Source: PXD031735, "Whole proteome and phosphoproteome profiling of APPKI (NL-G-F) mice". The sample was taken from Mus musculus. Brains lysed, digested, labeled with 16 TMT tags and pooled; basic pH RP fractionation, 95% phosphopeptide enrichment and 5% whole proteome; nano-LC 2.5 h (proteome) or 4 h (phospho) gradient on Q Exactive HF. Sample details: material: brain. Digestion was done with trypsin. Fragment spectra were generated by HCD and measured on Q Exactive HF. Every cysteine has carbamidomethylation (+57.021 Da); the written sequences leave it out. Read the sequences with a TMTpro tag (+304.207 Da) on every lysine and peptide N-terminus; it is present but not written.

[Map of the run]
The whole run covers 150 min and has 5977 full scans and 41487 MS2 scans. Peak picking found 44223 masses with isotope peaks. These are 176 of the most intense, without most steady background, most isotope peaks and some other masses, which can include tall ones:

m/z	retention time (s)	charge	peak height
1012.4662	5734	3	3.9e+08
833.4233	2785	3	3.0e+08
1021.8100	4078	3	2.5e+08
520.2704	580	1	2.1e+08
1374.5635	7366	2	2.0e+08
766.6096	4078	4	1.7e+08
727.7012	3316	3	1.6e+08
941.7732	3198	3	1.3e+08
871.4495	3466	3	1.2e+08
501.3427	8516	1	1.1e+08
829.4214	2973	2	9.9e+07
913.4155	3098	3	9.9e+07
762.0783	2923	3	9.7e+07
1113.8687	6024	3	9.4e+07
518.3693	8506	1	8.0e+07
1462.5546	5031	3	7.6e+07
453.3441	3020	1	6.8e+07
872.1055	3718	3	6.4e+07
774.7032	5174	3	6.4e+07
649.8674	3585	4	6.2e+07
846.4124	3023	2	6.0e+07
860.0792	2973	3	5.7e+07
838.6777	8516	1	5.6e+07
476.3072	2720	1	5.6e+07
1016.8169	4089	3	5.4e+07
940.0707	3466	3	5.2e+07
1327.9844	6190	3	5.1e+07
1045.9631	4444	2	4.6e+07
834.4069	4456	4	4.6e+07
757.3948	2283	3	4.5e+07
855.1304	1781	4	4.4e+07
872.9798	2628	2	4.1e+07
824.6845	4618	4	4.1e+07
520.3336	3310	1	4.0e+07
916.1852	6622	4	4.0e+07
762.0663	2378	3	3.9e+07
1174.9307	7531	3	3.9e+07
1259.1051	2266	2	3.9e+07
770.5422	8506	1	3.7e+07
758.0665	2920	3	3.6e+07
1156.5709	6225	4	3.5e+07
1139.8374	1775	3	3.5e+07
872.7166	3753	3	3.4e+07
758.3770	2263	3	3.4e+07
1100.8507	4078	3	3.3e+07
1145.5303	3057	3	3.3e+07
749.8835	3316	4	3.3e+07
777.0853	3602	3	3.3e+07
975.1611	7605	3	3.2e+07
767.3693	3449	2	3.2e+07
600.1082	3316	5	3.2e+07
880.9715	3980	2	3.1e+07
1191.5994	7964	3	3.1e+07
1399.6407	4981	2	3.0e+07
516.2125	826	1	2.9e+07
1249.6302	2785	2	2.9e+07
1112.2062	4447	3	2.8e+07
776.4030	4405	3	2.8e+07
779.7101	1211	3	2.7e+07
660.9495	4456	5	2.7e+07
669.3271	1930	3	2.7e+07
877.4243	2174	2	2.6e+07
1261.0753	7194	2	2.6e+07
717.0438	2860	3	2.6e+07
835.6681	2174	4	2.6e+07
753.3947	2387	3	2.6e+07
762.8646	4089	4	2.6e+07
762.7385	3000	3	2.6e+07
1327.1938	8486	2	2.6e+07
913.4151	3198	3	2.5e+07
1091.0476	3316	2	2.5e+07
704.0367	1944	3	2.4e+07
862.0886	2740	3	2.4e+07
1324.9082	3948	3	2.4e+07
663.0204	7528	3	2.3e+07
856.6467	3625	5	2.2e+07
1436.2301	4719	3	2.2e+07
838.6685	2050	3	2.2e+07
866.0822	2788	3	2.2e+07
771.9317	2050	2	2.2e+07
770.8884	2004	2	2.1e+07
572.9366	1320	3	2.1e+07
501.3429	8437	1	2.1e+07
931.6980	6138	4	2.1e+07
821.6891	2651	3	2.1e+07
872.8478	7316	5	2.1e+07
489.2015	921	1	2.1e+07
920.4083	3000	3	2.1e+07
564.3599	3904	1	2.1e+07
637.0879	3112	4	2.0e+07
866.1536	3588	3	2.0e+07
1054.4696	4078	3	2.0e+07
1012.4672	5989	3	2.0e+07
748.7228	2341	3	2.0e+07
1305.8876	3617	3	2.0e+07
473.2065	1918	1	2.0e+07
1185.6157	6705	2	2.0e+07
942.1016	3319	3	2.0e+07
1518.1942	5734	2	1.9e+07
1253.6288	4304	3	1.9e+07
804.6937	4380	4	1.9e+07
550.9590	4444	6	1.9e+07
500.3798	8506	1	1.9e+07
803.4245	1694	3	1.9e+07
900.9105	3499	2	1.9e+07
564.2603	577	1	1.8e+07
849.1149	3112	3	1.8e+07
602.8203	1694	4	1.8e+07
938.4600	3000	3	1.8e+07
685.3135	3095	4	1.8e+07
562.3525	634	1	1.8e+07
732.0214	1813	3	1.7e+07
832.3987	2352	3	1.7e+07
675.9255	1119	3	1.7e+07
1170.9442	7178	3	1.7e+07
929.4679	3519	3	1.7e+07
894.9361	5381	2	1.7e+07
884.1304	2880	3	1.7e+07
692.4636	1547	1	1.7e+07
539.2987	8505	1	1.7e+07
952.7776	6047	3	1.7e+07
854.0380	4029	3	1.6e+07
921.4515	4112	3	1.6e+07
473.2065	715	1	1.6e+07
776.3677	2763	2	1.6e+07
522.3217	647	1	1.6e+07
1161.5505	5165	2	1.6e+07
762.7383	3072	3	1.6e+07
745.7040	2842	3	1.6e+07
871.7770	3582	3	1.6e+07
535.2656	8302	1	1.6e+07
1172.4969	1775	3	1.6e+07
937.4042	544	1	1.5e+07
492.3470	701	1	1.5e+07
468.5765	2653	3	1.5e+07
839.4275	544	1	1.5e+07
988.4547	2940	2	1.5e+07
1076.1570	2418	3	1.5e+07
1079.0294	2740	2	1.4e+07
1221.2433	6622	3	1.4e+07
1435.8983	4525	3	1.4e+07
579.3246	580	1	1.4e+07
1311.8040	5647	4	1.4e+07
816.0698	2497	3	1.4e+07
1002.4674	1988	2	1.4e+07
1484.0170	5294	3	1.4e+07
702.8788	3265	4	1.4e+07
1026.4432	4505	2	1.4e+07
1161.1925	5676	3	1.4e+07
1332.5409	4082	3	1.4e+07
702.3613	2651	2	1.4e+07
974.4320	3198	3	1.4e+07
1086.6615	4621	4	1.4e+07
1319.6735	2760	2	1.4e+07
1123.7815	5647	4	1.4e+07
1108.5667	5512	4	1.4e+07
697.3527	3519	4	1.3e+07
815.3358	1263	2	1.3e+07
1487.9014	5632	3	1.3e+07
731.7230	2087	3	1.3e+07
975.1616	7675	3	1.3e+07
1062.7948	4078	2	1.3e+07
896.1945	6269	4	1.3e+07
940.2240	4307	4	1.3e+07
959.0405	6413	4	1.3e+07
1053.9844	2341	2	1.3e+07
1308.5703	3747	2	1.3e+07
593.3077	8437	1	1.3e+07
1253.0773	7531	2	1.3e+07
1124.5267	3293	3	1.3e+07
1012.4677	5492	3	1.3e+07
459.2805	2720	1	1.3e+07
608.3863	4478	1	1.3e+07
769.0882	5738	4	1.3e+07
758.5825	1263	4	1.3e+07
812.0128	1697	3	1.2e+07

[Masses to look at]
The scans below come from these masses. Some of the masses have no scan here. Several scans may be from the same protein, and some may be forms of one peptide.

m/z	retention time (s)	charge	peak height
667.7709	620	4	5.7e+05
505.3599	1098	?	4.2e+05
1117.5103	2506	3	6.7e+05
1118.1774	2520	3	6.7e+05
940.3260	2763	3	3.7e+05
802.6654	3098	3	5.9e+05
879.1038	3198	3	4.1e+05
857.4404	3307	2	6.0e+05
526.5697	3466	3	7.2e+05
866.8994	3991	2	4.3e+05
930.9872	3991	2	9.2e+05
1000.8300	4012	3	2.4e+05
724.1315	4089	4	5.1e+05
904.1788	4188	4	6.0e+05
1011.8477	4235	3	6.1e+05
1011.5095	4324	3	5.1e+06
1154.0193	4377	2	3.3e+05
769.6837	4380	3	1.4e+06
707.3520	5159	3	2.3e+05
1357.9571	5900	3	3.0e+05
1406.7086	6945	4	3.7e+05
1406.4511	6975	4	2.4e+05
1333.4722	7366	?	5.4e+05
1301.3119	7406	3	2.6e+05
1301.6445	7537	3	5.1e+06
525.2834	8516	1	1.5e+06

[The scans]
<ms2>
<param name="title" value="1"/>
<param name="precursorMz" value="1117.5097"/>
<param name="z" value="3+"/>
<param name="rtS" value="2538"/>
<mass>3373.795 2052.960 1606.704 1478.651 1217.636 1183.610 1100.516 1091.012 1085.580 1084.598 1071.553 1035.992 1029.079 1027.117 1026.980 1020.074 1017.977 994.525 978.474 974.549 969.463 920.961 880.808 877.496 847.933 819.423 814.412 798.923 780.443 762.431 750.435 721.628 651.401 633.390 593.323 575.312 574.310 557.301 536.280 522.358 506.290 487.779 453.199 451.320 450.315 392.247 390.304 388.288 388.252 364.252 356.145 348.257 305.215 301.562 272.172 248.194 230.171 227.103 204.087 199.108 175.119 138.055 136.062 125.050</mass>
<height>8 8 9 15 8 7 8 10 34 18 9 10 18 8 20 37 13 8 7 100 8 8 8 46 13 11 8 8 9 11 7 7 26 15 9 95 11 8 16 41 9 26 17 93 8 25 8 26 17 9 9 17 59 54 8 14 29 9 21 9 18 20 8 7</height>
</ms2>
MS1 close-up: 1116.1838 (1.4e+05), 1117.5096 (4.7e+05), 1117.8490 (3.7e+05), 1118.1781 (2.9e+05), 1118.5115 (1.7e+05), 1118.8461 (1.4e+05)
Peaks accounted for:
y1+ +K 451.32
y2+ +A 522.36
y3+ +E 651.40
y4+ +E 780.44
y5+ +P 877.50
y6+ +P 974.55
y6++ 487.78
y8+ +DQ 1217.64
b1+ +S 392.25
b2+ +N 506.29
y3-H2O+ 633.39
y4-H2O+ 762.43
y7-H2O+ 1084.60
y7-NH3+ 1085.58
b3-H3PO4+ 575.31
b7-H3PO4+ 1071.55
b7-H3PO4++ 536.28
a1+ 364.25
int. PT 199.11
int. PE 227.10
int. PEE 356.15
int. PPEE 453.20
cleaved tag 305.22
Top hit: SNS(+79.97)PENRVPTQQS(+79.97)EDDQPPEEAK (confidence 0.60); else SNS(+79.97)PENRVPT(+79.97)QQSEDDQPPEEAK (confidence 0.35)
Too few site-determining ions to place the modification firmly.
Protein: 480-kDa ankyrinG (Ank3, W6PPR4)

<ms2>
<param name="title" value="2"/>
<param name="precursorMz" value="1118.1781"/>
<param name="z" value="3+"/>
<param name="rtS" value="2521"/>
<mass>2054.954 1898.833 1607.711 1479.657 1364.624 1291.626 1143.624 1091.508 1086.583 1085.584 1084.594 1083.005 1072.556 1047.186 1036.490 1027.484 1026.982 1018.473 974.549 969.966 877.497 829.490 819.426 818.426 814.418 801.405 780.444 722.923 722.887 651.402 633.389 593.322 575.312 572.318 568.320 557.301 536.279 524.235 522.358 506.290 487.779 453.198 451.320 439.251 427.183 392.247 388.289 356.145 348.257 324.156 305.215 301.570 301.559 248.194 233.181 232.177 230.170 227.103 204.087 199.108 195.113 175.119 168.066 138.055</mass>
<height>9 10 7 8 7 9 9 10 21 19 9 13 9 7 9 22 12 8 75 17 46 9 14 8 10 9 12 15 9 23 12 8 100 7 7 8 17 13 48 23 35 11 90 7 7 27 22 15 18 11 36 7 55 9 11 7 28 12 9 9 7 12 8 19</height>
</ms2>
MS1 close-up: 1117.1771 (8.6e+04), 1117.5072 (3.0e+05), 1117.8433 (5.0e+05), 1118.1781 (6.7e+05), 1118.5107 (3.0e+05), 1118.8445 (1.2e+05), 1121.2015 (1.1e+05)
Peaks accounted for:
y1+ +K 451.32
y2+ +A 522.36
y3+ +E 651.40
y4+ +E 780.44
y5+ +P 877.50
y5++ 439.25
y6+ +P 974.55
y6++ 487.78
y16++ 1091.51
b1+ +S 392.25
b2+ +N 506.29
y3-H2O+ 633.39
y7-H2O+ 1084.59
y7-NH3+ 1085.58
b3-H3PO4+ 575.31
b5-H3PO4+ 801.41
b7-H3PO4++ 536.28
int. PP 195.11
int. PT 199.11
int. PE 227.10
int. PPE 324.16
int. PEE 356.15
int. PEEA 427.18
int. PPEE 453.20
int. PPEEA 524.24
cleaved tag 305.22
y7-NH3+ iso1 1086.58
Top hit: SNS(+79.97)PENRVPTQQS(+79.97)EDDQPPEEAK isolated at M+2 (confidence 0.55); else SNS(+79.97)PENRVPT(+79.97)QQSEDDQPPEEAK isolated at M+2 (confidence 0.40)
Too few site-determining ions to place the modification firmly.
Protein: 480-kDa ankyrinG (Ank3, W6PPR4)

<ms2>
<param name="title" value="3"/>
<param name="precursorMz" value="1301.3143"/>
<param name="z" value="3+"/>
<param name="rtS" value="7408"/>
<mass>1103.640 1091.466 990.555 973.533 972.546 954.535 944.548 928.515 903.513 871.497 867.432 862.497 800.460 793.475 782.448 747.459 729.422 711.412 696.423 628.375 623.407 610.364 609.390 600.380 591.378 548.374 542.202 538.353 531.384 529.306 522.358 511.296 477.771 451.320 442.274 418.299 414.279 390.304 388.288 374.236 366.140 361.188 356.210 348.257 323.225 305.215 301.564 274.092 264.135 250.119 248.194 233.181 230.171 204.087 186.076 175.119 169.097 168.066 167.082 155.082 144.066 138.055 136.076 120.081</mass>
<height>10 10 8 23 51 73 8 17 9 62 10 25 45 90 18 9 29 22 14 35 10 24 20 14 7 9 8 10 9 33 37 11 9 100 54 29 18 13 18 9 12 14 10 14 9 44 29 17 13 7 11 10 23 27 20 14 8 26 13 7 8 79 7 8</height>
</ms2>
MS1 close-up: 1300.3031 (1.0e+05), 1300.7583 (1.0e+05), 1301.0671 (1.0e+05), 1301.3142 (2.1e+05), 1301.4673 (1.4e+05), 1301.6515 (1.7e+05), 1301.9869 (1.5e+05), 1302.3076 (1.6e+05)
Peaks accounted for:
y1+ +K 451.32
y2+ +A 522.36
y3+ +S 609.39
y4+ +S 696.42
y5+ +P 793.48
b1+ +H 442.27
b2+ +S 529.31
b3+ +V 628.38
b4+ +T 729.42
b5+ +A 800.46
b6+ +A 871.50
b7+ +T 972.55
y3-H2O+ 591.38
y6-H3PO4+ 862.50
y7-H3PO4+ 990.56
y8-H3PO4+ 1103.64
b2-H2O+ 511.30
b3-H2O+ 610.36
b4-H2O+ 711.41
b4-H2O++ 356.21
b5-H2O+ 782.45
b7-H2O+ 954.54
b7-H2O++ 477.77
a1+ 414.28
a3+ 600.38
a7+ 944.55
cleaved tag 305.22
Top hit: HSVTAATPPPS(+79.97)PTSGESGDLLSNLLQS(+79.97)PSSAK (confidence 0.45); else HSVTAATPPPSPTSGESGDLLS(+79.97)NLLQS(+79.97)PSSAK (confidence 0.20); else HSVTAATPPPSPTSGES(+79.97)GDLLSNLLQS(+79.97)PSSAK (confidence 0.10); else HSVTAATPPPSPTS(+79.97)GESGDLLSNLLQS(+79.97)PSSAK (confidence 0.10)
Too few site-determining ions to place the modification firmly.
Protein: Exportin-6 (Xpo6, Q924Z6), if the peptide is right

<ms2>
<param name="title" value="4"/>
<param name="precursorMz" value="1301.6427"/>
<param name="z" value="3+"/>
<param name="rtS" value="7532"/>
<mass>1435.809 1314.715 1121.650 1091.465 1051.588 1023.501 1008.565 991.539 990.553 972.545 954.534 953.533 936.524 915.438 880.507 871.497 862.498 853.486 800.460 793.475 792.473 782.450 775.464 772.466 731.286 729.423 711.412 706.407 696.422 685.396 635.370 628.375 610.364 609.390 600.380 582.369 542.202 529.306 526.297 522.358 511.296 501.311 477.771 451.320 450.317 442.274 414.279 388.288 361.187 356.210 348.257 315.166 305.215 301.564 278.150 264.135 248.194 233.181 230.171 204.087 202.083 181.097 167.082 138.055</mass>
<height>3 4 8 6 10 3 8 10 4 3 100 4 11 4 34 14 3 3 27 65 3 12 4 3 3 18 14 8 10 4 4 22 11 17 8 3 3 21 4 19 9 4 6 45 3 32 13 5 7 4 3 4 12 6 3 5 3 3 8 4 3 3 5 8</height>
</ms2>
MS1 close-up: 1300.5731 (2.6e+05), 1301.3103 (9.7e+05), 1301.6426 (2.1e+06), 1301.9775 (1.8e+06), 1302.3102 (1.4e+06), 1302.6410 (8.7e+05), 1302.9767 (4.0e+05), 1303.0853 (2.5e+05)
Peaks accounted for:
y1+ +K 451.32
y2+ +A 522.36
y3+ +S 609.39
y4+ +S 696.42
y5+ +P 793.48
y6+ +S 880.51
y7+ +Q 1008.57
y8+ +L 1121.65
y11+ +SNL 1435.81
b1+ +H 442.27
b2+ +S 529.31
b3+ +V 628.38
b4+ +T 729.42
b5+ +A 800.46
b6+ +A 871.50
y5-H2O+ 775.46
y6-H2O+ 862.50
y7-H2O+ 990.55
y7-NH3+ 991.54
b2-H2O+ 511.30
b3-H2O+ 610.36
b4-H2O+ 711.41
b4-H2O++ 356.21
b5-H2O+ 782.45
b6-H2O+ 853.49
b7-H3PO4+ 954.53
b7-H3PO4++ 477.77
b8-H3PO4+ 1051.59
b8-H3PO4++ 526.30
a1+ 414.28
a2+ 501.31
a3+ 600.38
a5+ 772.47
int. SN 202.08
int. LSN 315.17
cleaved tag 305.22
Top hit: HSVTAAT(+79.97)PPPS(+79.97)PTSGESGDLLSNLLQSPSSAK isolated at M+1 (confidence 0.50); else HSVTAAT(+79.97)PPPSPTSGES(+79.97)GDLLSNLLQSPSSAK isolated at M+1 (confidence 0.15); else HSVTAAT(+79.97)PPPSPTS(+79.97)GESGDLLSNLLQSPSSAK isolated at M+1 (confidence 0.15); else HSVTAAT(+79.97)PPPSPT(+79.97)SGESGDLLSNLLQSPSSAK isolated at M+1 (confidence 0.10)
Too few site-determining ions to place the modification firmly.
Protein: Exportin-6 (Xpo6, Q924Z6)

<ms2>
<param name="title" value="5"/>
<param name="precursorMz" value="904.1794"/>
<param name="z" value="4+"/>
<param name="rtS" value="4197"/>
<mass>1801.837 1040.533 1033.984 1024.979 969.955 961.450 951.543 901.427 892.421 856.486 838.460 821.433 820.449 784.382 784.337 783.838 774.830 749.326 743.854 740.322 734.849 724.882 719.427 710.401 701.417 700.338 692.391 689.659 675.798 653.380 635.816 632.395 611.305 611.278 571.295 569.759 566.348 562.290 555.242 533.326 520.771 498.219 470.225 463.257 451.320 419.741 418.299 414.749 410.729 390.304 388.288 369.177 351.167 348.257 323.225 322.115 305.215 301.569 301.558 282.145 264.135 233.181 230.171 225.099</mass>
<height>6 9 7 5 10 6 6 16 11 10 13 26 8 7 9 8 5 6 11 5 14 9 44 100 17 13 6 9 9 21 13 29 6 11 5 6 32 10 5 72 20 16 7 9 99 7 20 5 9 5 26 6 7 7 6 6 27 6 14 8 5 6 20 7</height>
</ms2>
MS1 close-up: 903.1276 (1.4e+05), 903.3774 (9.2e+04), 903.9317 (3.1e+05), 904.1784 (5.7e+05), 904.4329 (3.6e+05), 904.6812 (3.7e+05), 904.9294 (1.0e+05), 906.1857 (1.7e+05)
Peaks accounted for:
y1+ +K 451.32
y2+ +D 566.35
y3+ +S 653.38
y4+ +G 710.40
y5+ +Q 838.46
y6+ +L 951.54
y11++ 724.88
b1+ +L 418.30
b2+ +D 533.33
b3+ +V 632.40
b4+ +S 719.43
b5+ +H 856.49
b7++ +S(+79.97)D 569.76
b10++ +TEE 749.33
y4-H2O+ 692.39
y5-H2O+ 820.45
y5-NH3+ 821.43
y5-H2O++ 410.73
b4-H2O+ 701.42
b6-H3PO4++ 463.26
b7-H3PO4+ 1040.53
b7-H3PO4++ 520.77
b8-H3PO4++ 571.30
b8-H2O++ 611.28
b9-H3PO4++ 635.82
b9-H2O++ 675.80
b10-H3PO4++ 700.34
b10-H2O++ 740.32
b11-H3PO4++ 743.85
b11-H2O++ 783.84
b14-H3PO4+ 1801.84
b14-H3PO4++ 901.43
b15-H3PO4++ 969.96
b17-H3PO4++ 1033.98
a1+ 390.30
int. SH 225.10
int. PPS-H2O 264.14
int. PPS 282.15
int. PPSS 369.18
int. PPSSE 498.22
int. PPSSEL 611.31
cleaved tag 305.22
b11-H2O++ iso1 784.34
Top hit: LDVSHS(+79.97)DTEESVTDHAGPPSSELQGSDK isolated at M+1 (confidence 0.98)
Protein: 480-kDa ankyrinG (Ank3, W6PPR4)

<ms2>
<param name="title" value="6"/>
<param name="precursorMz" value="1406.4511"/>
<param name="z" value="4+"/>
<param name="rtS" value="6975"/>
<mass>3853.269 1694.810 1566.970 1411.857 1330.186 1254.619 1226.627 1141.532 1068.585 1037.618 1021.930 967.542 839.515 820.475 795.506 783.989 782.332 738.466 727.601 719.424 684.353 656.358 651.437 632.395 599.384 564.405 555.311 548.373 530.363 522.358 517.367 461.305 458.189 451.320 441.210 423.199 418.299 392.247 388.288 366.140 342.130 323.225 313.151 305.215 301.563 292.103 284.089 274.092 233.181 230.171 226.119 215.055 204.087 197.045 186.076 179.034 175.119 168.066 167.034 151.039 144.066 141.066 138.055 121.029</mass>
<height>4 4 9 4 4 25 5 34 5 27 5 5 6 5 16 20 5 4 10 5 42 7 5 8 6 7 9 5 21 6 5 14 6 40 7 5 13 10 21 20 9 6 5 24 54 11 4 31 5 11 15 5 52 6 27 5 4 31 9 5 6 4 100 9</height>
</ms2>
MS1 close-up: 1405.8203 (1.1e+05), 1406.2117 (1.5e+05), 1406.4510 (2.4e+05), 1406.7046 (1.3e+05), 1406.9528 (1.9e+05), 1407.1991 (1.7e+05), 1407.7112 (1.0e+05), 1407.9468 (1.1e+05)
Peaks accounted for:
y1+ +K 451.32
y2+ +I 564.41
y3+ +S 651.44
y4+ +S 738.47
y5+ +T 839.52
y7+ +PT 1037.62
y9+ +PK 1566.97
y9++ 783.99
b1+ +S 392.25
b2+ +Y 555.31
b3+ +E 684.35
b8+ 1141.53
b9+ +I 1254.62
b13+ 1694.81
a3+ 656.36
a9+ 1226.63
int. PQS 313.15
int. PED 342.13
int. PQSQ 441.21
int. PSSGE 458.19
cleaved tag 305.22
Top hit: SYEPSSGEIPQSQPEDPVS(+79.97)PKPS(+79.97)PTFM(+15.99)ELEPKPTTSSIK isolated at M+1 (confidence 0.50); else SYEPSSGEIPQSQPEDPVS(+79.97)PKPSPT(+79.97)FM(+15.99)ELEPKPTTSSIK isolated at M+1 (confidence 0.10); else SYEPSSGEIPQSQPEDPVSPKPS(+79.97)PT(+79.97)FM(+15.99)ELEPKPTTSSIK isolated at M+1 (confidence 0.10); else SYEPSSGEIPQ(+0.98)SQPEDPVS(+79.97)PKPS(+79.97)PTFM(+15.99)ELEPKPTTSSIK (confidence 0.05)
Protein: 480-kDa ankyrinG (Ank3, W6PPR4), if the peptide is right

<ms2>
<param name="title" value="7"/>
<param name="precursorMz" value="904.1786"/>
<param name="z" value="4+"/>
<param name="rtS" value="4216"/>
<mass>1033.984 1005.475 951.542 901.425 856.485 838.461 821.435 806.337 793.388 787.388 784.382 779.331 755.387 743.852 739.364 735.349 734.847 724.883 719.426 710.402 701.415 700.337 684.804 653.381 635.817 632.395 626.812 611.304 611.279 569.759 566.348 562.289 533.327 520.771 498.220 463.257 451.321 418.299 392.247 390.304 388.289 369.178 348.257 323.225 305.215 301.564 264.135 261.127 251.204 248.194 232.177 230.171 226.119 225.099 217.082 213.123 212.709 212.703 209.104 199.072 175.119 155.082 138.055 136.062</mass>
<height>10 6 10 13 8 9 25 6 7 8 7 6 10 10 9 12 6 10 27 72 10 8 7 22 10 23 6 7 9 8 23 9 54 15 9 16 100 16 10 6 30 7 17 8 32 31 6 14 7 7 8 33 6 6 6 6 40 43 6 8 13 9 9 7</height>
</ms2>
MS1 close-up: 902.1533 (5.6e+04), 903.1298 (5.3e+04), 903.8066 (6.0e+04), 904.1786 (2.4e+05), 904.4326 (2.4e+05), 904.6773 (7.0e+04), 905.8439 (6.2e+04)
Peaks accounted for:
y1+ +K 451.32
y2+ +D 566.35
y3+ +S 653.38
y4+ +G 710.40
y5+ +Q 838.46
y6+ +L 951.54
y11++ 724.88
b1+ +L 418.30
b2+ +D 533.33
b3+ +V 632.40
b4+ +S 719.43
b5+ +H 856.49
b7++ +S(+79.97)D 569.76
b9++ +TE 684.80
y5-NH3+ 821.44
b4-H2O+ 701.42
b6-H2O+ 1005.48
b6-H3PO4++ 463.26
b7-H3PO4++ 520.77
b8-H2O++ 611.28
b9-H3PO4++ 635.82
b10-H3PO4++ 700.34
b11-H3PO4++ 743.85
b12-H3PO4++ 793.39
b14-H3PO4++ 901.43
b17-H3PO4++ 1033.98
a1+ 390.30
int. GP 155.08
int. DT-H2O 199.07
int. HA 209.10
int. DT 217.08
int. SH 225.10
int. AGP 226.12
int. PPSS 369.18
int. PPSSE 498.22
int. PPSSEL 611.30
cleaved tag 305.22
Top hit: LDVSHS(+79.97)DTEESVTDHAGPPSSELQGSDK isolated at M+1 (confidence 0.98)
Protein: 480-kDa ankyrinG (Ank3, W6PPR4)

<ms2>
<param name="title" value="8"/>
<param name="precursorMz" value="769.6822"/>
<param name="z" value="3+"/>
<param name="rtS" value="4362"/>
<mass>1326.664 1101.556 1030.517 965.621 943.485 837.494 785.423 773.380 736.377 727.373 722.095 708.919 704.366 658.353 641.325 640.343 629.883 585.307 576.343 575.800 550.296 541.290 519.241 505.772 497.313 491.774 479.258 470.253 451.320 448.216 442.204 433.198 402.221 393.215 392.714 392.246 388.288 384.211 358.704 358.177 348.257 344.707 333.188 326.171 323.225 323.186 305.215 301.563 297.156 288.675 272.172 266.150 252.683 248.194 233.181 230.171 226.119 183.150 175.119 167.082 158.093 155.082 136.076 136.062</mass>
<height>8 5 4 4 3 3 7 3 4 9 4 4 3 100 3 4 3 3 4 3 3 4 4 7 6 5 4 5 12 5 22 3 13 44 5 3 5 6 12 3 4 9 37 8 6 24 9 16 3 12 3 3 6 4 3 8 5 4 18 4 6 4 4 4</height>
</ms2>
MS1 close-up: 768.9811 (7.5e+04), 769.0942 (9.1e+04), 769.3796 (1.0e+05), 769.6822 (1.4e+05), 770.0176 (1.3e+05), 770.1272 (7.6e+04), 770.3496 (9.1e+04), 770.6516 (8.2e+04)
Peaks accounted for:
y1+ +R 175.12
y3+ +SA 333.19
y4+ +D 448.22
y6+ +PL 658.35
y7+ +D 773.38
y9+ +GL 943.49
y10+ +S 1030.52
y11+ +A 1101.56
y14+ +PGA 1326.66
b2+ +RD 576.34
b2++ 288.68
y1-NH3+ 158.09
y6-H2O+ 640.34
y6-NH3+ 641.33
b3-H3PO4++ 323.19
b4-H3PO4++ 358.70
b5-H3PO4++ 442.20
b7-H3PO4++ 519.24
int. PG 155.08
int. PGA 226.12
int. PGAA 297.16
int. LDP 326.17
cleaved tag 305.22
Top hit: RDS(+79.97)AS(+79.97)PGAASGLDPLDSAR (confidence 0.99)
Protein: Potassium/sodium hyperpolarization-activated cyclic nucleotide-gated channel 2 (Hcn2, O88703)

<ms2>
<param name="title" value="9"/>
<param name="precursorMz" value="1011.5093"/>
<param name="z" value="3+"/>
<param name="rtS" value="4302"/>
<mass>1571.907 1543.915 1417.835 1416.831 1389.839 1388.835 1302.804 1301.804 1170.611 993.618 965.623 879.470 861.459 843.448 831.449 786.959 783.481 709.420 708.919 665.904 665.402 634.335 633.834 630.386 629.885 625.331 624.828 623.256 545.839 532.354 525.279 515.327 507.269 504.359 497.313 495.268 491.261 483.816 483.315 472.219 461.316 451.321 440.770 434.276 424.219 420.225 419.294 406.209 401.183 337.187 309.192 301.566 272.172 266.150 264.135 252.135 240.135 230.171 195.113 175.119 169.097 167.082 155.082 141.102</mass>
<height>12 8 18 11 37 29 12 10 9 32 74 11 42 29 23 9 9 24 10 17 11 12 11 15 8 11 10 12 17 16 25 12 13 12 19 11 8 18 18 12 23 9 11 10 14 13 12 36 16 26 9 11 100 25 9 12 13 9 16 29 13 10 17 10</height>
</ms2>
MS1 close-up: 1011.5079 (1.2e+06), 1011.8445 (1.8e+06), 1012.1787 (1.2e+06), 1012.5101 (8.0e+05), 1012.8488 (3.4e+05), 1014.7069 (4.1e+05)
Peaks accounted for:
y1+ +R 175.12
y2+ +P 272.17
y5+ +PSS(+79.97) 623.26
b1+ +R 461.32
b2+ +A 532.35
b5+ +PPG 783.48
b6++ +P 440.77
b7+ +L 993.62
b7++ 497.31
b8++ +P 545.84
b10++ +PA 629.89
b11++ +A 665.40
b12+ +S 1416.83
b12++ 708.92
y5-H3PO4+ 525.28
y9-H3PO4+ 861.46
b2-NH3+ 515.33
a2+ 504.36
a7+ 965.62
a12+ 1388.84
int. PAA 240.14
int. PPG 252.14
int. APP 266.15
int. PPAA 337.19
int. PGPPA 420.23
int. PPAAS 424.22
int. PGPPAA 491.26
b11++ iso1 665.90
a12+ iso1 1389.84
b12+ iso1 1417.84
Top hit: RAPPGPLPPAASPGPPAAS(+79.97)PPAAPSS(+79.97)PR (confidence 0.85)
Protein: Potassium/sodium hyperpolarization-activated cyclic nucleotide-gated channel 2 (Hcn2, O88703)

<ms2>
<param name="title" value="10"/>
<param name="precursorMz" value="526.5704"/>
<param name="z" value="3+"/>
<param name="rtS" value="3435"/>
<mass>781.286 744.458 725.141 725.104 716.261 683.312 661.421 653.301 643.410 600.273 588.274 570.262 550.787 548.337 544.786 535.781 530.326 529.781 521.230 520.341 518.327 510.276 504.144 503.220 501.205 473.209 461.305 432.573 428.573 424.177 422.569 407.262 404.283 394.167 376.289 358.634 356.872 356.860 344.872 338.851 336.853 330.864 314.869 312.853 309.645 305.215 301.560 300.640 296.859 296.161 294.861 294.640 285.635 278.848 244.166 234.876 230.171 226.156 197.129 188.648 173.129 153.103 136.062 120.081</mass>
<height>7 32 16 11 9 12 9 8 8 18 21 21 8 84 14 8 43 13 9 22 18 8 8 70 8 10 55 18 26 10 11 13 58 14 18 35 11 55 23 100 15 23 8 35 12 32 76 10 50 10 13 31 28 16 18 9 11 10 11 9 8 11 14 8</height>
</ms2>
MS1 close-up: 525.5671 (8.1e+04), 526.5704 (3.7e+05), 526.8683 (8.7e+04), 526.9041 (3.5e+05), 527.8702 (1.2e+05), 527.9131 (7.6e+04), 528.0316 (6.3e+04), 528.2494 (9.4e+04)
Peaks accounted for: nothing assigned
Top hit: no confident match

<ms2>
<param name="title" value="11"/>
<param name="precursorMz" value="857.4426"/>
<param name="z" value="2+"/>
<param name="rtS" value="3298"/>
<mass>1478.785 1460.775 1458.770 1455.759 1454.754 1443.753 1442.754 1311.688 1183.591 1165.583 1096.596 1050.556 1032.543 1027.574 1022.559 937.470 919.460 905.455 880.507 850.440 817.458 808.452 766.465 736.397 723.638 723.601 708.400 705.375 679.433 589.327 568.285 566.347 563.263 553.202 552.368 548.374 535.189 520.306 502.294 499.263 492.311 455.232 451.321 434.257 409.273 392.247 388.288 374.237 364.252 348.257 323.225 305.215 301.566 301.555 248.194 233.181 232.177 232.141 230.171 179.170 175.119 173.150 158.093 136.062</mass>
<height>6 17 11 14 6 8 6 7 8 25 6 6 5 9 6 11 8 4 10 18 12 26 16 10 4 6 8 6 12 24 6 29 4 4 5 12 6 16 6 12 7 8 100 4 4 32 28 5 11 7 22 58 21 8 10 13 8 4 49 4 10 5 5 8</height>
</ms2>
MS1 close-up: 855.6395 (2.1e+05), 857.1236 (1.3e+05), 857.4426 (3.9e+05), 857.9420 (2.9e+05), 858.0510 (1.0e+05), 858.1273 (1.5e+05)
Peaks accounted for:
y1+ +K 451.32
y2+ +D 566.35
y3+ +I 679.43
y4+ +S 766.47
y5+ +N 880.51
y6+ +F 1027.57
b1+ +S 392.25
b2+ +Q 520.31
y7-H3PO4+ 1096.60
b2-H2O+ 502.29
b3-H3PO4+ 589.33
b4-H3PO4+ 736.40
b5-H3PO4+ 850.44
b6-H3PO4+ 937.47
b7-H3PO4+ 1050.56
b8-H3PO4+ 1165.58
a1+ 364.25
a2+ 492.31
precursor-H3PO4++ 808.45
cleaved tag 305.22
Top hit: SQS(+79.97)FNSIDK (confidence 0.99)
Protein: Neuron navigator 3 (Nav3, Q80TN7)

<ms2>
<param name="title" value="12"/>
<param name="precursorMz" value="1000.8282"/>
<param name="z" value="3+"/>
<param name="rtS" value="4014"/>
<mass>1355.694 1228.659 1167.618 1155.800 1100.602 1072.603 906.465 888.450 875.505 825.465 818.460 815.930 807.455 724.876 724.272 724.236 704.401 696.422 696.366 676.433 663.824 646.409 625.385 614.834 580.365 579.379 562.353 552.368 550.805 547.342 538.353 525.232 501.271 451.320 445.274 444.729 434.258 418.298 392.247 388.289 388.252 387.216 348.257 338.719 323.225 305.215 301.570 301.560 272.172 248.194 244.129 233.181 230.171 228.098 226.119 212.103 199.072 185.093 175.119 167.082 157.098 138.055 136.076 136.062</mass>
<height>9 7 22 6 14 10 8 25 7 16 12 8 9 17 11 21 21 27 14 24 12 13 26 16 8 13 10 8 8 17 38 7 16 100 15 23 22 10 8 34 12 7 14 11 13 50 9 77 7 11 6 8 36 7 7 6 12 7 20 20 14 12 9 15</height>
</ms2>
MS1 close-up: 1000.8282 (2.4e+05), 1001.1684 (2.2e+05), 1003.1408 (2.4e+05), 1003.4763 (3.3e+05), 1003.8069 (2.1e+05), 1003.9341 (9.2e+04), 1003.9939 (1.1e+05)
Peaks accounted for:
y1+ +K 451.32
y2+ +S 538.35
y3+ +S 625.39
y4+ +A 696.42
y5+ +E 825.47
y9+ 1167.62
y11+ +TS 1355.69
b3+ +RQD 704.40
b8++ 663.82
y5-H2O+ 807.46
b4-H3PO4++ 387.22
b5-H3PO4+ 888.45
b5-H3PO4++ 444.73
b6-H3PO4++ 501.27
b7-H3PO4+ 1100.60
b7-H3PO4++ 550.81
b8-H3PO4+ 1228.66
b8-H3PO4++ 614.83
b9-H3PO4++ 696.37
b10-H3PO4++ 724.88
int. GV 157.10
int. SP-H2O 167.08
int. SP 185.09
imm Y 136.08
cleaved tag 305.22
Top hit: RQDS(+79.97)DLVQYGVTSPSSAEASSK (confidence 0.90)
Protein: Chromobox protein homolog 8 (Cbx8, Q9QXV1)

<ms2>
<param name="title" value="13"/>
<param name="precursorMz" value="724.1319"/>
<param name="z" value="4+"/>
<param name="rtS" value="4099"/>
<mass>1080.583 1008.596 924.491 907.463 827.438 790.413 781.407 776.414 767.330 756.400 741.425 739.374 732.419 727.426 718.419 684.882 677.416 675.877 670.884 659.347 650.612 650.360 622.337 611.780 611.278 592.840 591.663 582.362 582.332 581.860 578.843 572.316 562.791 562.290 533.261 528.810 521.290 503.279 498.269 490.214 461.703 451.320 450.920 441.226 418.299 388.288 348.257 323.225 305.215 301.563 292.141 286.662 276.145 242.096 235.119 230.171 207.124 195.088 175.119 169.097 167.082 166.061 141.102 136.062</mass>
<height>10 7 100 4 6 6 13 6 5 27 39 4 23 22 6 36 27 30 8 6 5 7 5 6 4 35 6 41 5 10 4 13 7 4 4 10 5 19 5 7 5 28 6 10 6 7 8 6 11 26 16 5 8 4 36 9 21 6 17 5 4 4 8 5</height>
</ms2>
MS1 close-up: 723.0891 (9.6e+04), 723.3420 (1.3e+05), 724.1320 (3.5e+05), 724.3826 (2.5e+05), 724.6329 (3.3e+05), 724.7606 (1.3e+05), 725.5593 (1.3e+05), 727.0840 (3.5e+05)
Peaks accounted for:
y1+ +R 175.12
y6+ 572.32
y6++ 286.66
y7+ +S 659.35
y8+ +P 756.40
y9+ +A 827.44
y10+ +P 924.49
y12+ +GV 1080.58
b12++ 790.41
b14++ +PH 907.46
y8-NH3+ 739.37
y11-H2O++ 503.28
b8-H3PO4++ 528.81
b9-H3PO4++ 592.84
b11-H3PO4++ 684.88
b12-H3PO4++ 741.43
b12-H2O++ 781.41
a1+ 348.26
int. PA-CO 141.10
int. PA 169.10
int. HG 195.09
int. PH-CO 207.12
int. PH 235.12
int. PHG 292.14
cleaved tag 305.22
Top hit: AS(+79.97)RPLSASQPSLPHGVPAPSPAASAR (confidence 0.35); else ASRPLS(+79.97)ASQPSLPHGVPAPSPAASAR (confidence 0.30); else ASRPLSAS(+79.97)QPSLPHGVPAPSPAASAR (confidence 0.20)
Too few site-determining ions to place the modification firmly.
Protein: Potassium/sodium hyperpolarization-activated cyclic nucleotide-gated channel 2 (Hcn2, O88703)

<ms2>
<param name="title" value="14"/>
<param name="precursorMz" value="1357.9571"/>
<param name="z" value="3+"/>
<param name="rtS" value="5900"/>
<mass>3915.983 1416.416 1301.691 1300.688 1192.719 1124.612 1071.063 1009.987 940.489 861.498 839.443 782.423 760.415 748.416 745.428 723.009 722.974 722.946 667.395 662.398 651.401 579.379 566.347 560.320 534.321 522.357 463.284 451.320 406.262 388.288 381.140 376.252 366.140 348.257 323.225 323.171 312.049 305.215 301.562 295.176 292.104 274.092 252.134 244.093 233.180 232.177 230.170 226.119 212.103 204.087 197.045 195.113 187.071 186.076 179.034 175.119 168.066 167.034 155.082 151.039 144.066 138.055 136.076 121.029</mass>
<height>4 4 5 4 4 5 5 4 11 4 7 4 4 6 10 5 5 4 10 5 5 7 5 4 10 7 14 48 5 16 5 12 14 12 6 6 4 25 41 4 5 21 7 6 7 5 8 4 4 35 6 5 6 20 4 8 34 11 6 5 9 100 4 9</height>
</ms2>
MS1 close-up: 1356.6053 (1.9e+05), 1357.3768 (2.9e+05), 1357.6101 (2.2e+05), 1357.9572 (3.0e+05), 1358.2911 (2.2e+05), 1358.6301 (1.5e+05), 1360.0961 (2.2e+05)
Peaks accounted for:
y1+ +K 451.32
y2+ +D 566.35
y3+ +T 667.40
y4+ +D 782.42
y5+ +G 839.44
y6+ +T 940.49
y8+ +AI 1124.61
b1+ +A 376.25
b2+ +S 463.28
b3+ +A 534.32
b5+ +PE 760.42
b6+ +K 1192.72
b9-H3PO4++ 745.43
a1+ 348.26
imm Y 136.08
cleaved tag 305.22
Top hit: ASAPEKLS(+79.97)DGEY(+79.97)ISDGEEGEDAITGDTDK (confidence 0.45); else ASAPEKLS(+79.97)DGEYIS(+79.97)DGEEGEDAITGDTDK (confidence 0.45)
Too few site-determining ions to place the modification firmly.
Protein: 480-kDa ankyrinG (Ank3, W6PPR4)

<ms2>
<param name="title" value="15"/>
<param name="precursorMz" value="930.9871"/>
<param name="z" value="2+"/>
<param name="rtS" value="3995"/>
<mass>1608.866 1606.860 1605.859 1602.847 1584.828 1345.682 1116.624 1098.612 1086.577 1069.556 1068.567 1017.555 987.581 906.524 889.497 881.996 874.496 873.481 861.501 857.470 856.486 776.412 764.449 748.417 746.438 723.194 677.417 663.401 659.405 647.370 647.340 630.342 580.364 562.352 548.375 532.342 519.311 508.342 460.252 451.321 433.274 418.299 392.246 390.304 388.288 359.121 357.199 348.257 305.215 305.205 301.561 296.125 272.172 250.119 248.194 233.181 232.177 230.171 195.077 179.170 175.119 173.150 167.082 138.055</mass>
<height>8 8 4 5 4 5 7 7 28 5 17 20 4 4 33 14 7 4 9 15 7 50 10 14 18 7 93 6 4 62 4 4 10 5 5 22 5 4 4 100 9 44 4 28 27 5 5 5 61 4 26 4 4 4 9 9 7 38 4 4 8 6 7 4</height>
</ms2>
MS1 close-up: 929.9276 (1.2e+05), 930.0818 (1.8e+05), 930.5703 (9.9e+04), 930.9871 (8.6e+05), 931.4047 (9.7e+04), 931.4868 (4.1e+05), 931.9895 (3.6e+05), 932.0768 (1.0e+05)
Peaks accounted for:
y1+ +K 451.32
y2+ +E 580.36
y3+ +P 677.42
b1+ +L 418.30
b2+ +N 532.34
b3+ +D 647.37
b4+ +E 776.41
b5+ +L 889.50
b6+ +Q 1017.56
y2-H2O+ 562.35
y3-H2O+ 659.41
y4-H3PO4+ 746.44
y5-H3PO4+ 874.50
y6-H3PO4+ 987.58
y7-H3PO4+ 1116.62
y9-H3PO4+ 1345.68
b3-NH3+ 630.34
b7-H3PO4+ 1086.58
a1+ 390.30
a4+ 748.42
a5+ 861.50
precursor-H3PO4++ 882.00
int. NDE 359.12
cleaved tag 305.22
Top hit: LNDELQS(+79.97)PEK (confidence 0.99)
Protein: 480-kDa ankyrinG (Ank3, W6PPR4)

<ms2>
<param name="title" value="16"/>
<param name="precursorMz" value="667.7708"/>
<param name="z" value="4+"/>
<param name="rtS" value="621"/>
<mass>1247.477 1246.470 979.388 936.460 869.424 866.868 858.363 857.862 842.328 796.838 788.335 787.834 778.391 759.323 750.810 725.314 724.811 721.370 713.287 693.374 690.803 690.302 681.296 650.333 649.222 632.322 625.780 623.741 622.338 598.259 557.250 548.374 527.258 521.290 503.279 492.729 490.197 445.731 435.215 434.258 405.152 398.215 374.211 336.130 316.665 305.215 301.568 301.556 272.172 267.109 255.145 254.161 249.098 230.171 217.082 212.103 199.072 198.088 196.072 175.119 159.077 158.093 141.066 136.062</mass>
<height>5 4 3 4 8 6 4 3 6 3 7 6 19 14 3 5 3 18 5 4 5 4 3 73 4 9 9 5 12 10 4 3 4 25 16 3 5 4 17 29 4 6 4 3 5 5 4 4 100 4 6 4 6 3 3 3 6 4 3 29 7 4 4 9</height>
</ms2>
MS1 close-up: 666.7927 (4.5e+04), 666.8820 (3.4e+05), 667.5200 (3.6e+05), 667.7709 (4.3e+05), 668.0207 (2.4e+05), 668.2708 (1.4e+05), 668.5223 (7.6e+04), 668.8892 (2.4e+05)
Peaks accounted for:
y1+ +R 175.12
y2+ +P 272.17
b1+ +E 434.26
b2+ +S 521.29
b3+ +E 650.33
b4+ +A 721.37
b5+ +G 778.39
b7+ +TG 936.46
y1-NH3+ 158.09
y2-H2O+ 254.16
y2-NH3+ 255.15
y4-H3PO4+ 398.22
y5-H3PO4+ 527.26
y8-H3PO4+ 869.42
y8-H3PO4++ 435.22
y9-H3PO4++ 492.73
y10-H3PO4++ 557.25
y11-H3PO4++ 625.78
y12-H3PO4++ 690.30
b2-H2O+ 503.28
b3-H2O+ 632.32
a3+ 622.34
a4+ 693.37
int. GT-H2O 141.07
int. GT 159.08
int. SE-H2O 199.07
int. SE 217.08
int. EH-H2O 249.10
int. EH 267.11
cleaved tag 305.22
y12-H3PO4++ iso1 690.80
Top hit: ESEAGTGSS(+79.97)EHEDGEREGS(+79.97)PR isolated at M+1 (confidence 0.65); else ESEAGTGS(+79.97)SEHEDGEREGS(+79.97)PR isolated at M+1 (confidence 0.30)
Too few site-determining ions to place the modification firmly.
Protein: DmX-like protein 2 (Dmxl2, Q8BPN8)

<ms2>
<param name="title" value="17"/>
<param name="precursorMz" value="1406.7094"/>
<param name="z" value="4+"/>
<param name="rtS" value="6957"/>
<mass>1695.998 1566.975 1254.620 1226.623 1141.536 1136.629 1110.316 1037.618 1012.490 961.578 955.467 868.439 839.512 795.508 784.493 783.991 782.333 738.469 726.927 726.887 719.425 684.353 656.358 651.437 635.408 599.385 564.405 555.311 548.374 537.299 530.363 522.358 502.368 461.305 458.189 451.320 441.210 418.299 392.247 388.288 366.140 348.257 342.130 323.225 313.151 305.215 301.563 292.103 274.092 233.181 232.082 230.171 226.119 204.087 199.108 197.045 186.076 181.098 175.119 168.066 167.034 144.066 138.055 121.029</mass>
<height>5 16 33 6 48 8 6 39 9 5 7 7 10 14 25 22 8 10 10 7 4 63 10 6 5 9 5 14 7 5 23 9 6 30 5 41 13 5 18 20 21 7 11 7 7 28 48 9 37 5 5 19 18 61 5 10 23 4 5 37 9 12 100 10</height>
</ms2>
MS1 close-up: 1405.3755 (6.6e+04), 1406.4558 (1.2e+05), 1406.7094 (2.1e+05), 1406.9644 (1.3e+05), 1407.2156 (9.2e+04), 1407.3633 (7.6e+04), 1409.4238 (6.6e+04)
Peaks accounted for:
y1+ +K 451.32
y2+ +I 564.41
y3+ +S 651.44
y4+ +S 738.47
y5+ +T 839.51
y7+ +PT 1037.62
y9+ +PK 1566.98
y9++ 783.99
b1+ +S 392.25
b2+ +Y 555.31
b3+ +E 684.35
b5+ +PS 868.44
b6+ +S 955.47
b7+ +G 1012.49
b8+ +E 1141.54
b9+ +I 1254.62
b2-H2O+ 537.30
a3+ 656.36
a9+ 1226.62
int. PQS 313.15
int. PED 342.13
int. PQSQ 441.21
int. PSSGE 458.19
cleaved tag 305.22
y9++ iso1 784.49
Top hit: SYEPSSGEIPQSQPEDPVS(+79.97)PKPS(+79.97)PTFM(+15.99)ELEPKPTTSSIK isolated at M+2 (confidence 0.45); else SYEPSSGEIPQS(+79.97)QPEDPVSPKPS(+79.97)PTFM(+15.99)ELEPKPTTSSIK isolated at M+2 (confidence 0.10); else SYEPSSGEIPQS(+79.97)QPEDPVS(+79.97)PKPSPTFM(+15.99)ELEPKPTTSSIK isolated at M+2 (confidence 0.10); else SYEPSSGEIPQSQPEDPVS(+79.97)PKPSPT(+79.97)FM(+15.99)ELEPKPTTSSIK isolated at M+2 (confidence 0.10)
Too few site-determining ions to place the modification firmly.
Protein: 480-kDa ankyrinG (Ank3, W6PPR4), if the peptide is right

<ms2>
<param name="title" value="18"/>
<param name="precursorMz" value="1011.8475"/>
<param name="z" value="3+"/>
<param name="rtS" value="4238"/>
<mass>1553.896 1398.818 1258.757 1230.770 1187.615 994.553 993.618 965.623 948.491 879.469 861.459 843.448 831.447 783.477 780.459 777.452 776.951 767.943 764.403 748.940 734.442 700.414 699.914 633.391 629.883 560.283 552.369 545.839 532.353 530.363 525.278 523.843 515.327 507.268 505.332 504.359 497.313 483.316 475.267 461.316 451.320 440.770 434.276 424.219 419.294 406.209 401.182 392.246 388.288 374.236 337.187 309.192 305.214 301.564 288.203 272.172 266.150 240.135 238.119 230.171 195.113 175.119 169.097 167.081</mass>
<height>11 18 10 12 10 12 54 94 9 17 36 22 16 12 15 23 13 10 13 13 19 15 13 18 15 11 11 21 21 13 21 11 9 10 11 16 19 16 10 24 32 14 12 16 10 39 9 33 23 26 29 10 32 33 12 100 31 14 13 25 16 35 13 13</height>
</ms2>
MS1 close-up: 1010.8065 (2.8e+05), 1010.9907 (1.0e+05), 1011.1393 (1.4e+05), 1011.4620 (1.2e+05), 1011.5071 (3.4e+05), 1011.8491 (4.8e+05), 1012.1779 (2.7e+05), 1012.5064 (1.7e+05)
Peaks accounted for:
y1+ +R 175.12
y2+ +P 272.17
b1+ +R 461.32
b2+ +A 532.35
b5+ +PPG 783.48
b5++ 392.25
b6++ +P 440.77
b7+ +L 993.62
b7++ 497.31
b8++ +P 545.84
b10+ +PA 1258.76
b10++ 629.88
y5-H3PO4+ 525.28
y8-H3PO4+ 764.40
y9-H3PO4+ 861.46
y10-H3PO4+ 948.49
y13-H3PO4+ 1187.62
b2-NH3+ 515.33
b12-H3PO4+ 1398.82
b12-H3PO4++ 699.91
b14-H3PO4++ 776.95
a2+ 504.36
a7+ 965.62
a10+ 1230.77
int. PAA 240.14
int. APP 266.15
int. PPAA 337.19
int. PPAAS 424.22
cleaved tag 305.21
b12-H3PO4++ iso1 700.41
b14-H3PO4++ iso1 777.45
Top hit: RAPPGPLPPAAS(+79.97)PGPPAASPPAAPSS(+79.97)PR isolated at M+1 (confidence 0.85); else RAPPGPLPPAAS(+79.97)PGPPAASPPAAPS(+79.97)SPR isolated at M+1 (confidence 0.10)
Too few site-determining ions to place the modification firmly.
Protein: Potassium/sodium hyperpolarization-activated cyclic nucleotide-gated channel 2 (Hcn2, O88703)

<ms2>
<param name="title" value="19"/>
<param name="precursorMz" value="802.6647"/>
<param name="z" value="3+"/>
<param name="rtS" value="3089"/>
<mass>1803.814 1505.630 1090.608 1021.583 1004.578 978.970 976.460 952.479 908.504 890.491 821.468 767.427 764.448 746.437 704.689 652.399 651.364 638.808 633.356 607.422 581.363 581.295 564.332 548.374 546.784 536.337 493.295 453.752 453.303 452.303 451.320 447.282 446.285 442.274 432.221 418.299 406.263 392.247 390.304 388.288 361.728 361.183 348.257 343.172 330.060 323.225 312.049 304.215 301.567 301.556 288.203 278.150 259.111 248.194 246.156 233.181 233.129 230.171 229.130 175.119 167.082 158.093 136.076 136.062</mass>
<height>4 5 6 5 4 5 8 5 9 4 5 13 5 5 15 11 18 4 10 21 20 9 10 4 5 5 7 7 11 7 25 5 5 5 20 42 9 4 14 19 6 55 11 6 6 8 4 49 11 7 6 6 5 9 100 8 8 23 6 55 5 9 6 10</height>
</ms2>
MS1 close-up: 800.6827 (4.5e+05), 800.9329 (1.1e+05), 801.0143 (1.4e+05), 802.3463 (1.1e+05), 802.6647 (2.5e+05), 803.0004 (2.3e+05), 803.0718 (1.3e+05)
Peaks accounted for:
y1+ +R 175.12
y2+ +K 607.42
y2++ 304.22
y3++ +D 361.73
b1+ +L 418.30
b2+ +Y 581.36
b3+ +A 652.40
b4+ +D 767.43
y1-NH3+ 158.09
y5-H3PO4++ 453.75
y7-H3PO4++ 546.78
a1+ 390.30
imm Y 136.08
Top hit: LYADS(+79.97)DS(+79.97)GEDS(+79.97)DKR (confidence 0.95)
Protein: Kinesin-like protein KIF1C (Kif1c, O35071)

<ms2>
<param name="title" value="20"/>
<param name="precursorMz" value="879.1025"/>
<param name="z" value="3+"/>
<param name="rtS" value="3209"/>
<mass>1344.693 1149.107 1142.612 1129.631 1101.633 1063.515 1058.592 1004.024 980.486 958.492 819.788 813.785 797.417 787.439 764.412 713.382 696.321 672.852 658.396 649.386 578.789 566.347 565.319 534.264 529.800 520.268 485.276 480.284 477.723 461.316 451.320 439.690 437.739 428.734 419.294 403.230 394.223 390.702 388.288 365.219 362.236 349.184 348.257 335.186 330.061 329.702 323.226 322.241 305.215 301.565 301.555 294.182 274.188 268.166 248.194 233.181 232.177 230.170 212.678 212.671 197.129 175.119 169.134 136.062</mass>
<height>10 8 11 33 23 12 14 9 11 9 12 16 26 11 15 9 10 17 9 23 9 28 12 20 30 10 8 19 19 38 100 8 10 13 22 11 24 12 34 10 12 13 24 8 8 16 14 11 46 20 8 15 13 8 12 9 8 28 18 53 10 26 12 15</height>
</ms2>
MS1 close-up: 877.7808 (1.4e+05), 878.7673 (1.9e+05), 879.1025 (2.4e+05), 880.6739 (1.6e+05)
Peaks accounted for:
y1+ +K 451.32
y2+ +D 566.35
y3+ +M(+15.99) 713.38
b1+ +R 461.32
b7++ 578.79
y3-CH4SO+ 649.39
y4-CH4SO+ 764.41
y6-CH4SO+ 980.49
y10-CH4SO+ 1344.69
b3-H3PO4+ 658.40
b3-H3PO4++ 329.70
b4-H3PO4+ 787.44
b4-H3PO4++ 394.22
b5-H3PO4++ 437.74
b5-H2O++ 477.72
b6-H2O++ 534.26
b7-H3PO4+ 1058.59
b7-H3PO4++ 529.80
b8-H3PO4+ 1129.63
b8-H3PO4++ 565.32
int. PVA 268.17
int. PPV 294.18
int. APPV 365.22
cleaved tag 305.22
Top hit: RQS(+79.97)ESIAAPPVASEDM(+15.99)DK (confidence 0.95)
Protein: DmX-like protein 2 (Dmxl2, Q8BPN8)

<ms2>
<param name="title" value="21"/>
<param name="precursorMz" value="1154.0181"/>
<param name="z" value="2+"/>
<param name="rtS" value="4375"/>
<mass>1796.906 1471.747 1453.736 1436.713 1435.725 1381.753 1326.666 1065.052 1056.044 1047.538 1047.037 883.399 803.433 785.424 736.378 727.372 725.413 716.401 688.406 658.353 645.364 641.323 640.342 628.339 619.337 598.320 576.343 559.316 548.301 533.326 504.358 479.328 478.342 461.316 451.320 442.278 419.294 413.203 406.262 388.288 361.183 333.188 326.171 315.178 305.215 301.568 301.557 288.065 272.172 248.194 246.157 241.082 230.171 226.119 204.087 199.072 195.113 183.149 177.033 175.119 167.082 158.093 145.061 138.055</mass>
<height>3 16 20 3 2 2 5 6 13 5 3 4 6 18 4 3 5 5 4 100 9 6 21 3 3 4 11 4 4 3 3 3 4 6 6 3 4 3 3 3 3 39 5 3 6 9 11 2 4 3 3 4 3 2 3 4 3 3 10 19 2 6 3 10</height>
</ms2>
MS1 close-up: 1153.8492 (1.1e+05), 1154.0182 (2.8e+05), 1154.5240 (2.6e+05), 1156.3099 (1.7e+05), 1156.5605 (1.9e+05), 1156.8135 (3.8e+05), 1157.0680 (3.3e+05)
The same neutral mass as scan 8, at another charge and at about the same time. Recurring here: that scan's b2+, y1+, y3+, y6+ and y14+.
Peaks accounted for:
y1+ +R 175.12
y2+ +A 246.16
y3+ +S 333.19
y6+ +PLD 658.35
y14+ 1326.67
b1+ +R 461.32
b2+ +D 576.34
y1-NH3+ 158.09
y3-H2O+ 315.18
y6-H2O+ 640.34
y6-NH3+ 641.32
b2-NH3+ 559.32
b3-H3PO4+ 645.36
b4-H3PO4+ 716.40
b5-H3PO4+ 883.40
int. SG 145.06
int. PGA 226.12
int. LDP 326.17
int. PLDS 413.20
cleaved tag 305.22
Top hit: RDS(+79.97)AS(+79.97)PGAASGLDPLDSAR (confidence 0.80); else RDS(+79.97)ASPGAAS(+79.97)GLDPLDSAR (confidence 0.15)
Too few site-determining ions to place the modification firmly.
Protein: Potassium/sodium hyperpolarization-activated cyclic nucleotide-gated channel 2 (Hcn2, O88703)

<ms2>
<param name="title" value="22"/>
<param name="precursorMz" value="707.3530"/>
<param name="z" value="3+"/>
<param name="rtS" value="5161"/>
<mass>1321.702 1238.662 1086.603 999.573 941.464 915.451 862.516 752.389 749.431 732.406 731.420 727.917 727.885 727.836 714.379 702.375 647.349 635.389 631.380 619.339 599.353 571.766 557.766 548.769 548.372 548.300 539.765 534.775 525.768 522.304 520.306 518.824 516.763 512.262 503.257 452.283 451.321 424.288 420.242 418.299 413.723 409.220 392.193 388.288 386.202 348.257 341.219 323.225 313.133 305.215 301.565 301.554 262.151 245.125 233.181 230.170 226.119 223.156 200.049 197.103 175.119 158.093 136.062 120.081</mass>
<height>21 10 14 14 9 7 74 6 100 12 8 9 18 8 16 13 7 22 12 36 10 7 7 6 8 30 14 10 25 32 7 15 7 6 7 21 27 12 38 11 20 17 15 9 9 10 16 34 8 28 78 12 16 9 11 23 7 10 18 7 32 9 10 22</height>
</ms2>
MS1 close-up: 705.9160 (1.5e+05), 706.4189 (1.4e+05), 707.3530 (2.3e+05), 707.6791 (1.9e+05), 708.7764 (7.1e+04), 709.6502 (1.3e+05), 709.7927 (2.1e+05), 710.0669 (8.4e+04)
Peaks accounted for:
y1+ +R 175.12
y2+ +S 262.15
y3+ +F 409.22
y4+ +L 522.30
y5+ +L 635.39
y6+ +N 749.43
y7+ +I 862.52
y8+ +H 999.57
y9+ +S 1086.60
b1+ +D 420.24
b2+ +Q 548.30
b3+ +A 619.34
y1-NH3+ 158.09
y2-NH3+ 245.13
y3-NH3+ 392.19
y6-H2O+ 731.42
y6-NH3+ 732.41
b4-H2O+ 702.38
a2+ 520.31
int. INL 341.22
imm F 120.08
cleaved tag 305.22
Top hit: DQATS(+79.97)M(+15.99)SHINLLFSR (confidence 0.55); else DQAT(+79.97)SM(+15.99)SHINLLFSR (confidence 0.35)
Too few site-determining ions to place the modification firmly.
Protein: Family with sequence similarity 171, member A1 (Fam171a1, A2ATK9)

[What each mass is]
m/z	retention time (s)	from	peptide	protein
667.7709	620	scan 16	ESEAGTGSS(+79.97)EHEDGEREGS(+79.97)PR isolated at M+1 (site uncertain)	Dmxl2
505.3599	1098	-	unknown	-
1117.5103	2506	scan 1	SNS(+79.97)PENRVPTQQS(+79.97)EDDQPPEEAK (site uncertain)	Ank3
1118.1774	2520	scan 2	SNS(+79.97)PENRVPTQQS(+79.97)EDDQPPEEAK isolated at M+2 (site uncertain)	Ank3
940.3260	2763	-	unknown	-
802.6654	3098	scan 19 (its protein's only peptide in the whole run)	LYADS(+79.97)DS(+79.97)GEDS(+79.97)DKR	Kif1c (rests on one peptide)
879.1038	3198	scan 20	RQS(+79.97)ESIAAPPVASEDM(+15.99)DK	Dmxl2
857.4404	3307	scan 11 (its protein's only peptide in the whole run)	SQS(+79.97)FNSIDK	Nav3 (rests on one peptide)
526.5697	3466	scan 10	unknown	-
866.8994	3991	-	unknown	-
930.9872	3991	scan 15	LNDELQS(+79.97)PEK	Ank3
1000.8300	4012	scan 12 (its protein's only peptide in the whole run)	RQDS(+79.97)DLVQYGVTSPSSAEASSK	Cbx8 (rests on one peptide)
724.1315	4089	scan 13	AS(+79.97)RPLSASQPSLPHGVPAPSPAASAR (site uncertain)	Hcn2
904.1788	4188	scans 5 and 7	LDVSHS(+79.97)DTEESVTDHAGPPSSELQGSDK isolated at M+1	Ank3
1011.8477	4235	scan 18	RAPPGPLPPAAS(+79.97)PGPPAASPPAAPSS(+79.97)PR isolated at M+1 (site uncertain)	Hcn2
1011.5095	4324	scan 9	RAPPGPLPPAASPGPPAAS(+79.97)PPAAPSS(+79.97)PR	Hcn2
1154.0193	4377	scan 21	RDS(+79.97)AS(+79.97)PGAASGLDPLDSAR (site uncertain)	Hcn2
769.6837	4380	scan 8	RDS(+79.97)AS(+79.97)PGAASGLDPLDSAR	Hcn2
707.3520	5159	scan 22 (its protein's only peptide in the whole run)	DQATS(+79.97)M(+15.99)SHINLLFSR (site uncertain)	Fam171a1 (rests on one peptide)
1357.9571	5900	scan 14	ASAPEKLS(+79.97)DGEY(+79.97)ISDGEEGEDAITGDTDK (site uncertain)	Ank3
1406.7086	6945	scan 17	SYEPSSGEIPQSQPEDPVS(+79.97)PKPS(+79.97)PTFM(+15.99)ELEPKPTTSSIK isolated at M+2 (only a guess)	Ank3, if the peptide is right
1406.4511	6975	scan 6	SYEPSSGEIPQSQPEDPVS(+79.97)PKPS(+79.97)PTFM(+15.99)ELEPKPTTSSIK isolated at M+1 (uncertain)	Ank3, if the peptide is right
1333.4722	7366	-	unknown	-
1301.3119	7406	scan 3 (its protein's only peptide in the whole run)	HSVTAATPPPS(+79.97)PTSGESGDLLSNLLQS(+79.97)PSSAK (only a guess)	Xpo6, if the peptide is right (rests on one peptide)
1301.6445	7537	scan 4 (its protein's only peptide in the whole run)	HSVTAAT(+79.97)PPPS(+79.97)PTSGESGDLLSNLLQSPSSAK isolated at M+1 (site uncertain)	Xpo6 (rests on one peptide)
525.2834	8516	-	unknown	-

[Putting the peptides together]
- Scans 1, 2, 5, 7, 14 and 15: 4 peptides of 480-kDa ankyrinG (Ank3, W6PPR4). These scans cover residues 854-882, 2463-2490, 2592-2601 and 2660-2682 of its 4332 residues. Scans 6 and 17 may belong here too.
- Scans 8, 9, 13, 18 and 21: 3 peptides of Potassium/sodium hyperpolarization-activated cyclic nucleotide-gated channel 2 (Hcn2, O88703). These scans cover residues 732-759, 788-813 and 838-856 of its 863 residues.
- Scans 16 and 20: 2 peptides of DmX-like protein 2 (Dmxl2, Q8BPN8). These scans cover residues 455-475 and 2392-2409 of its 3032 residues.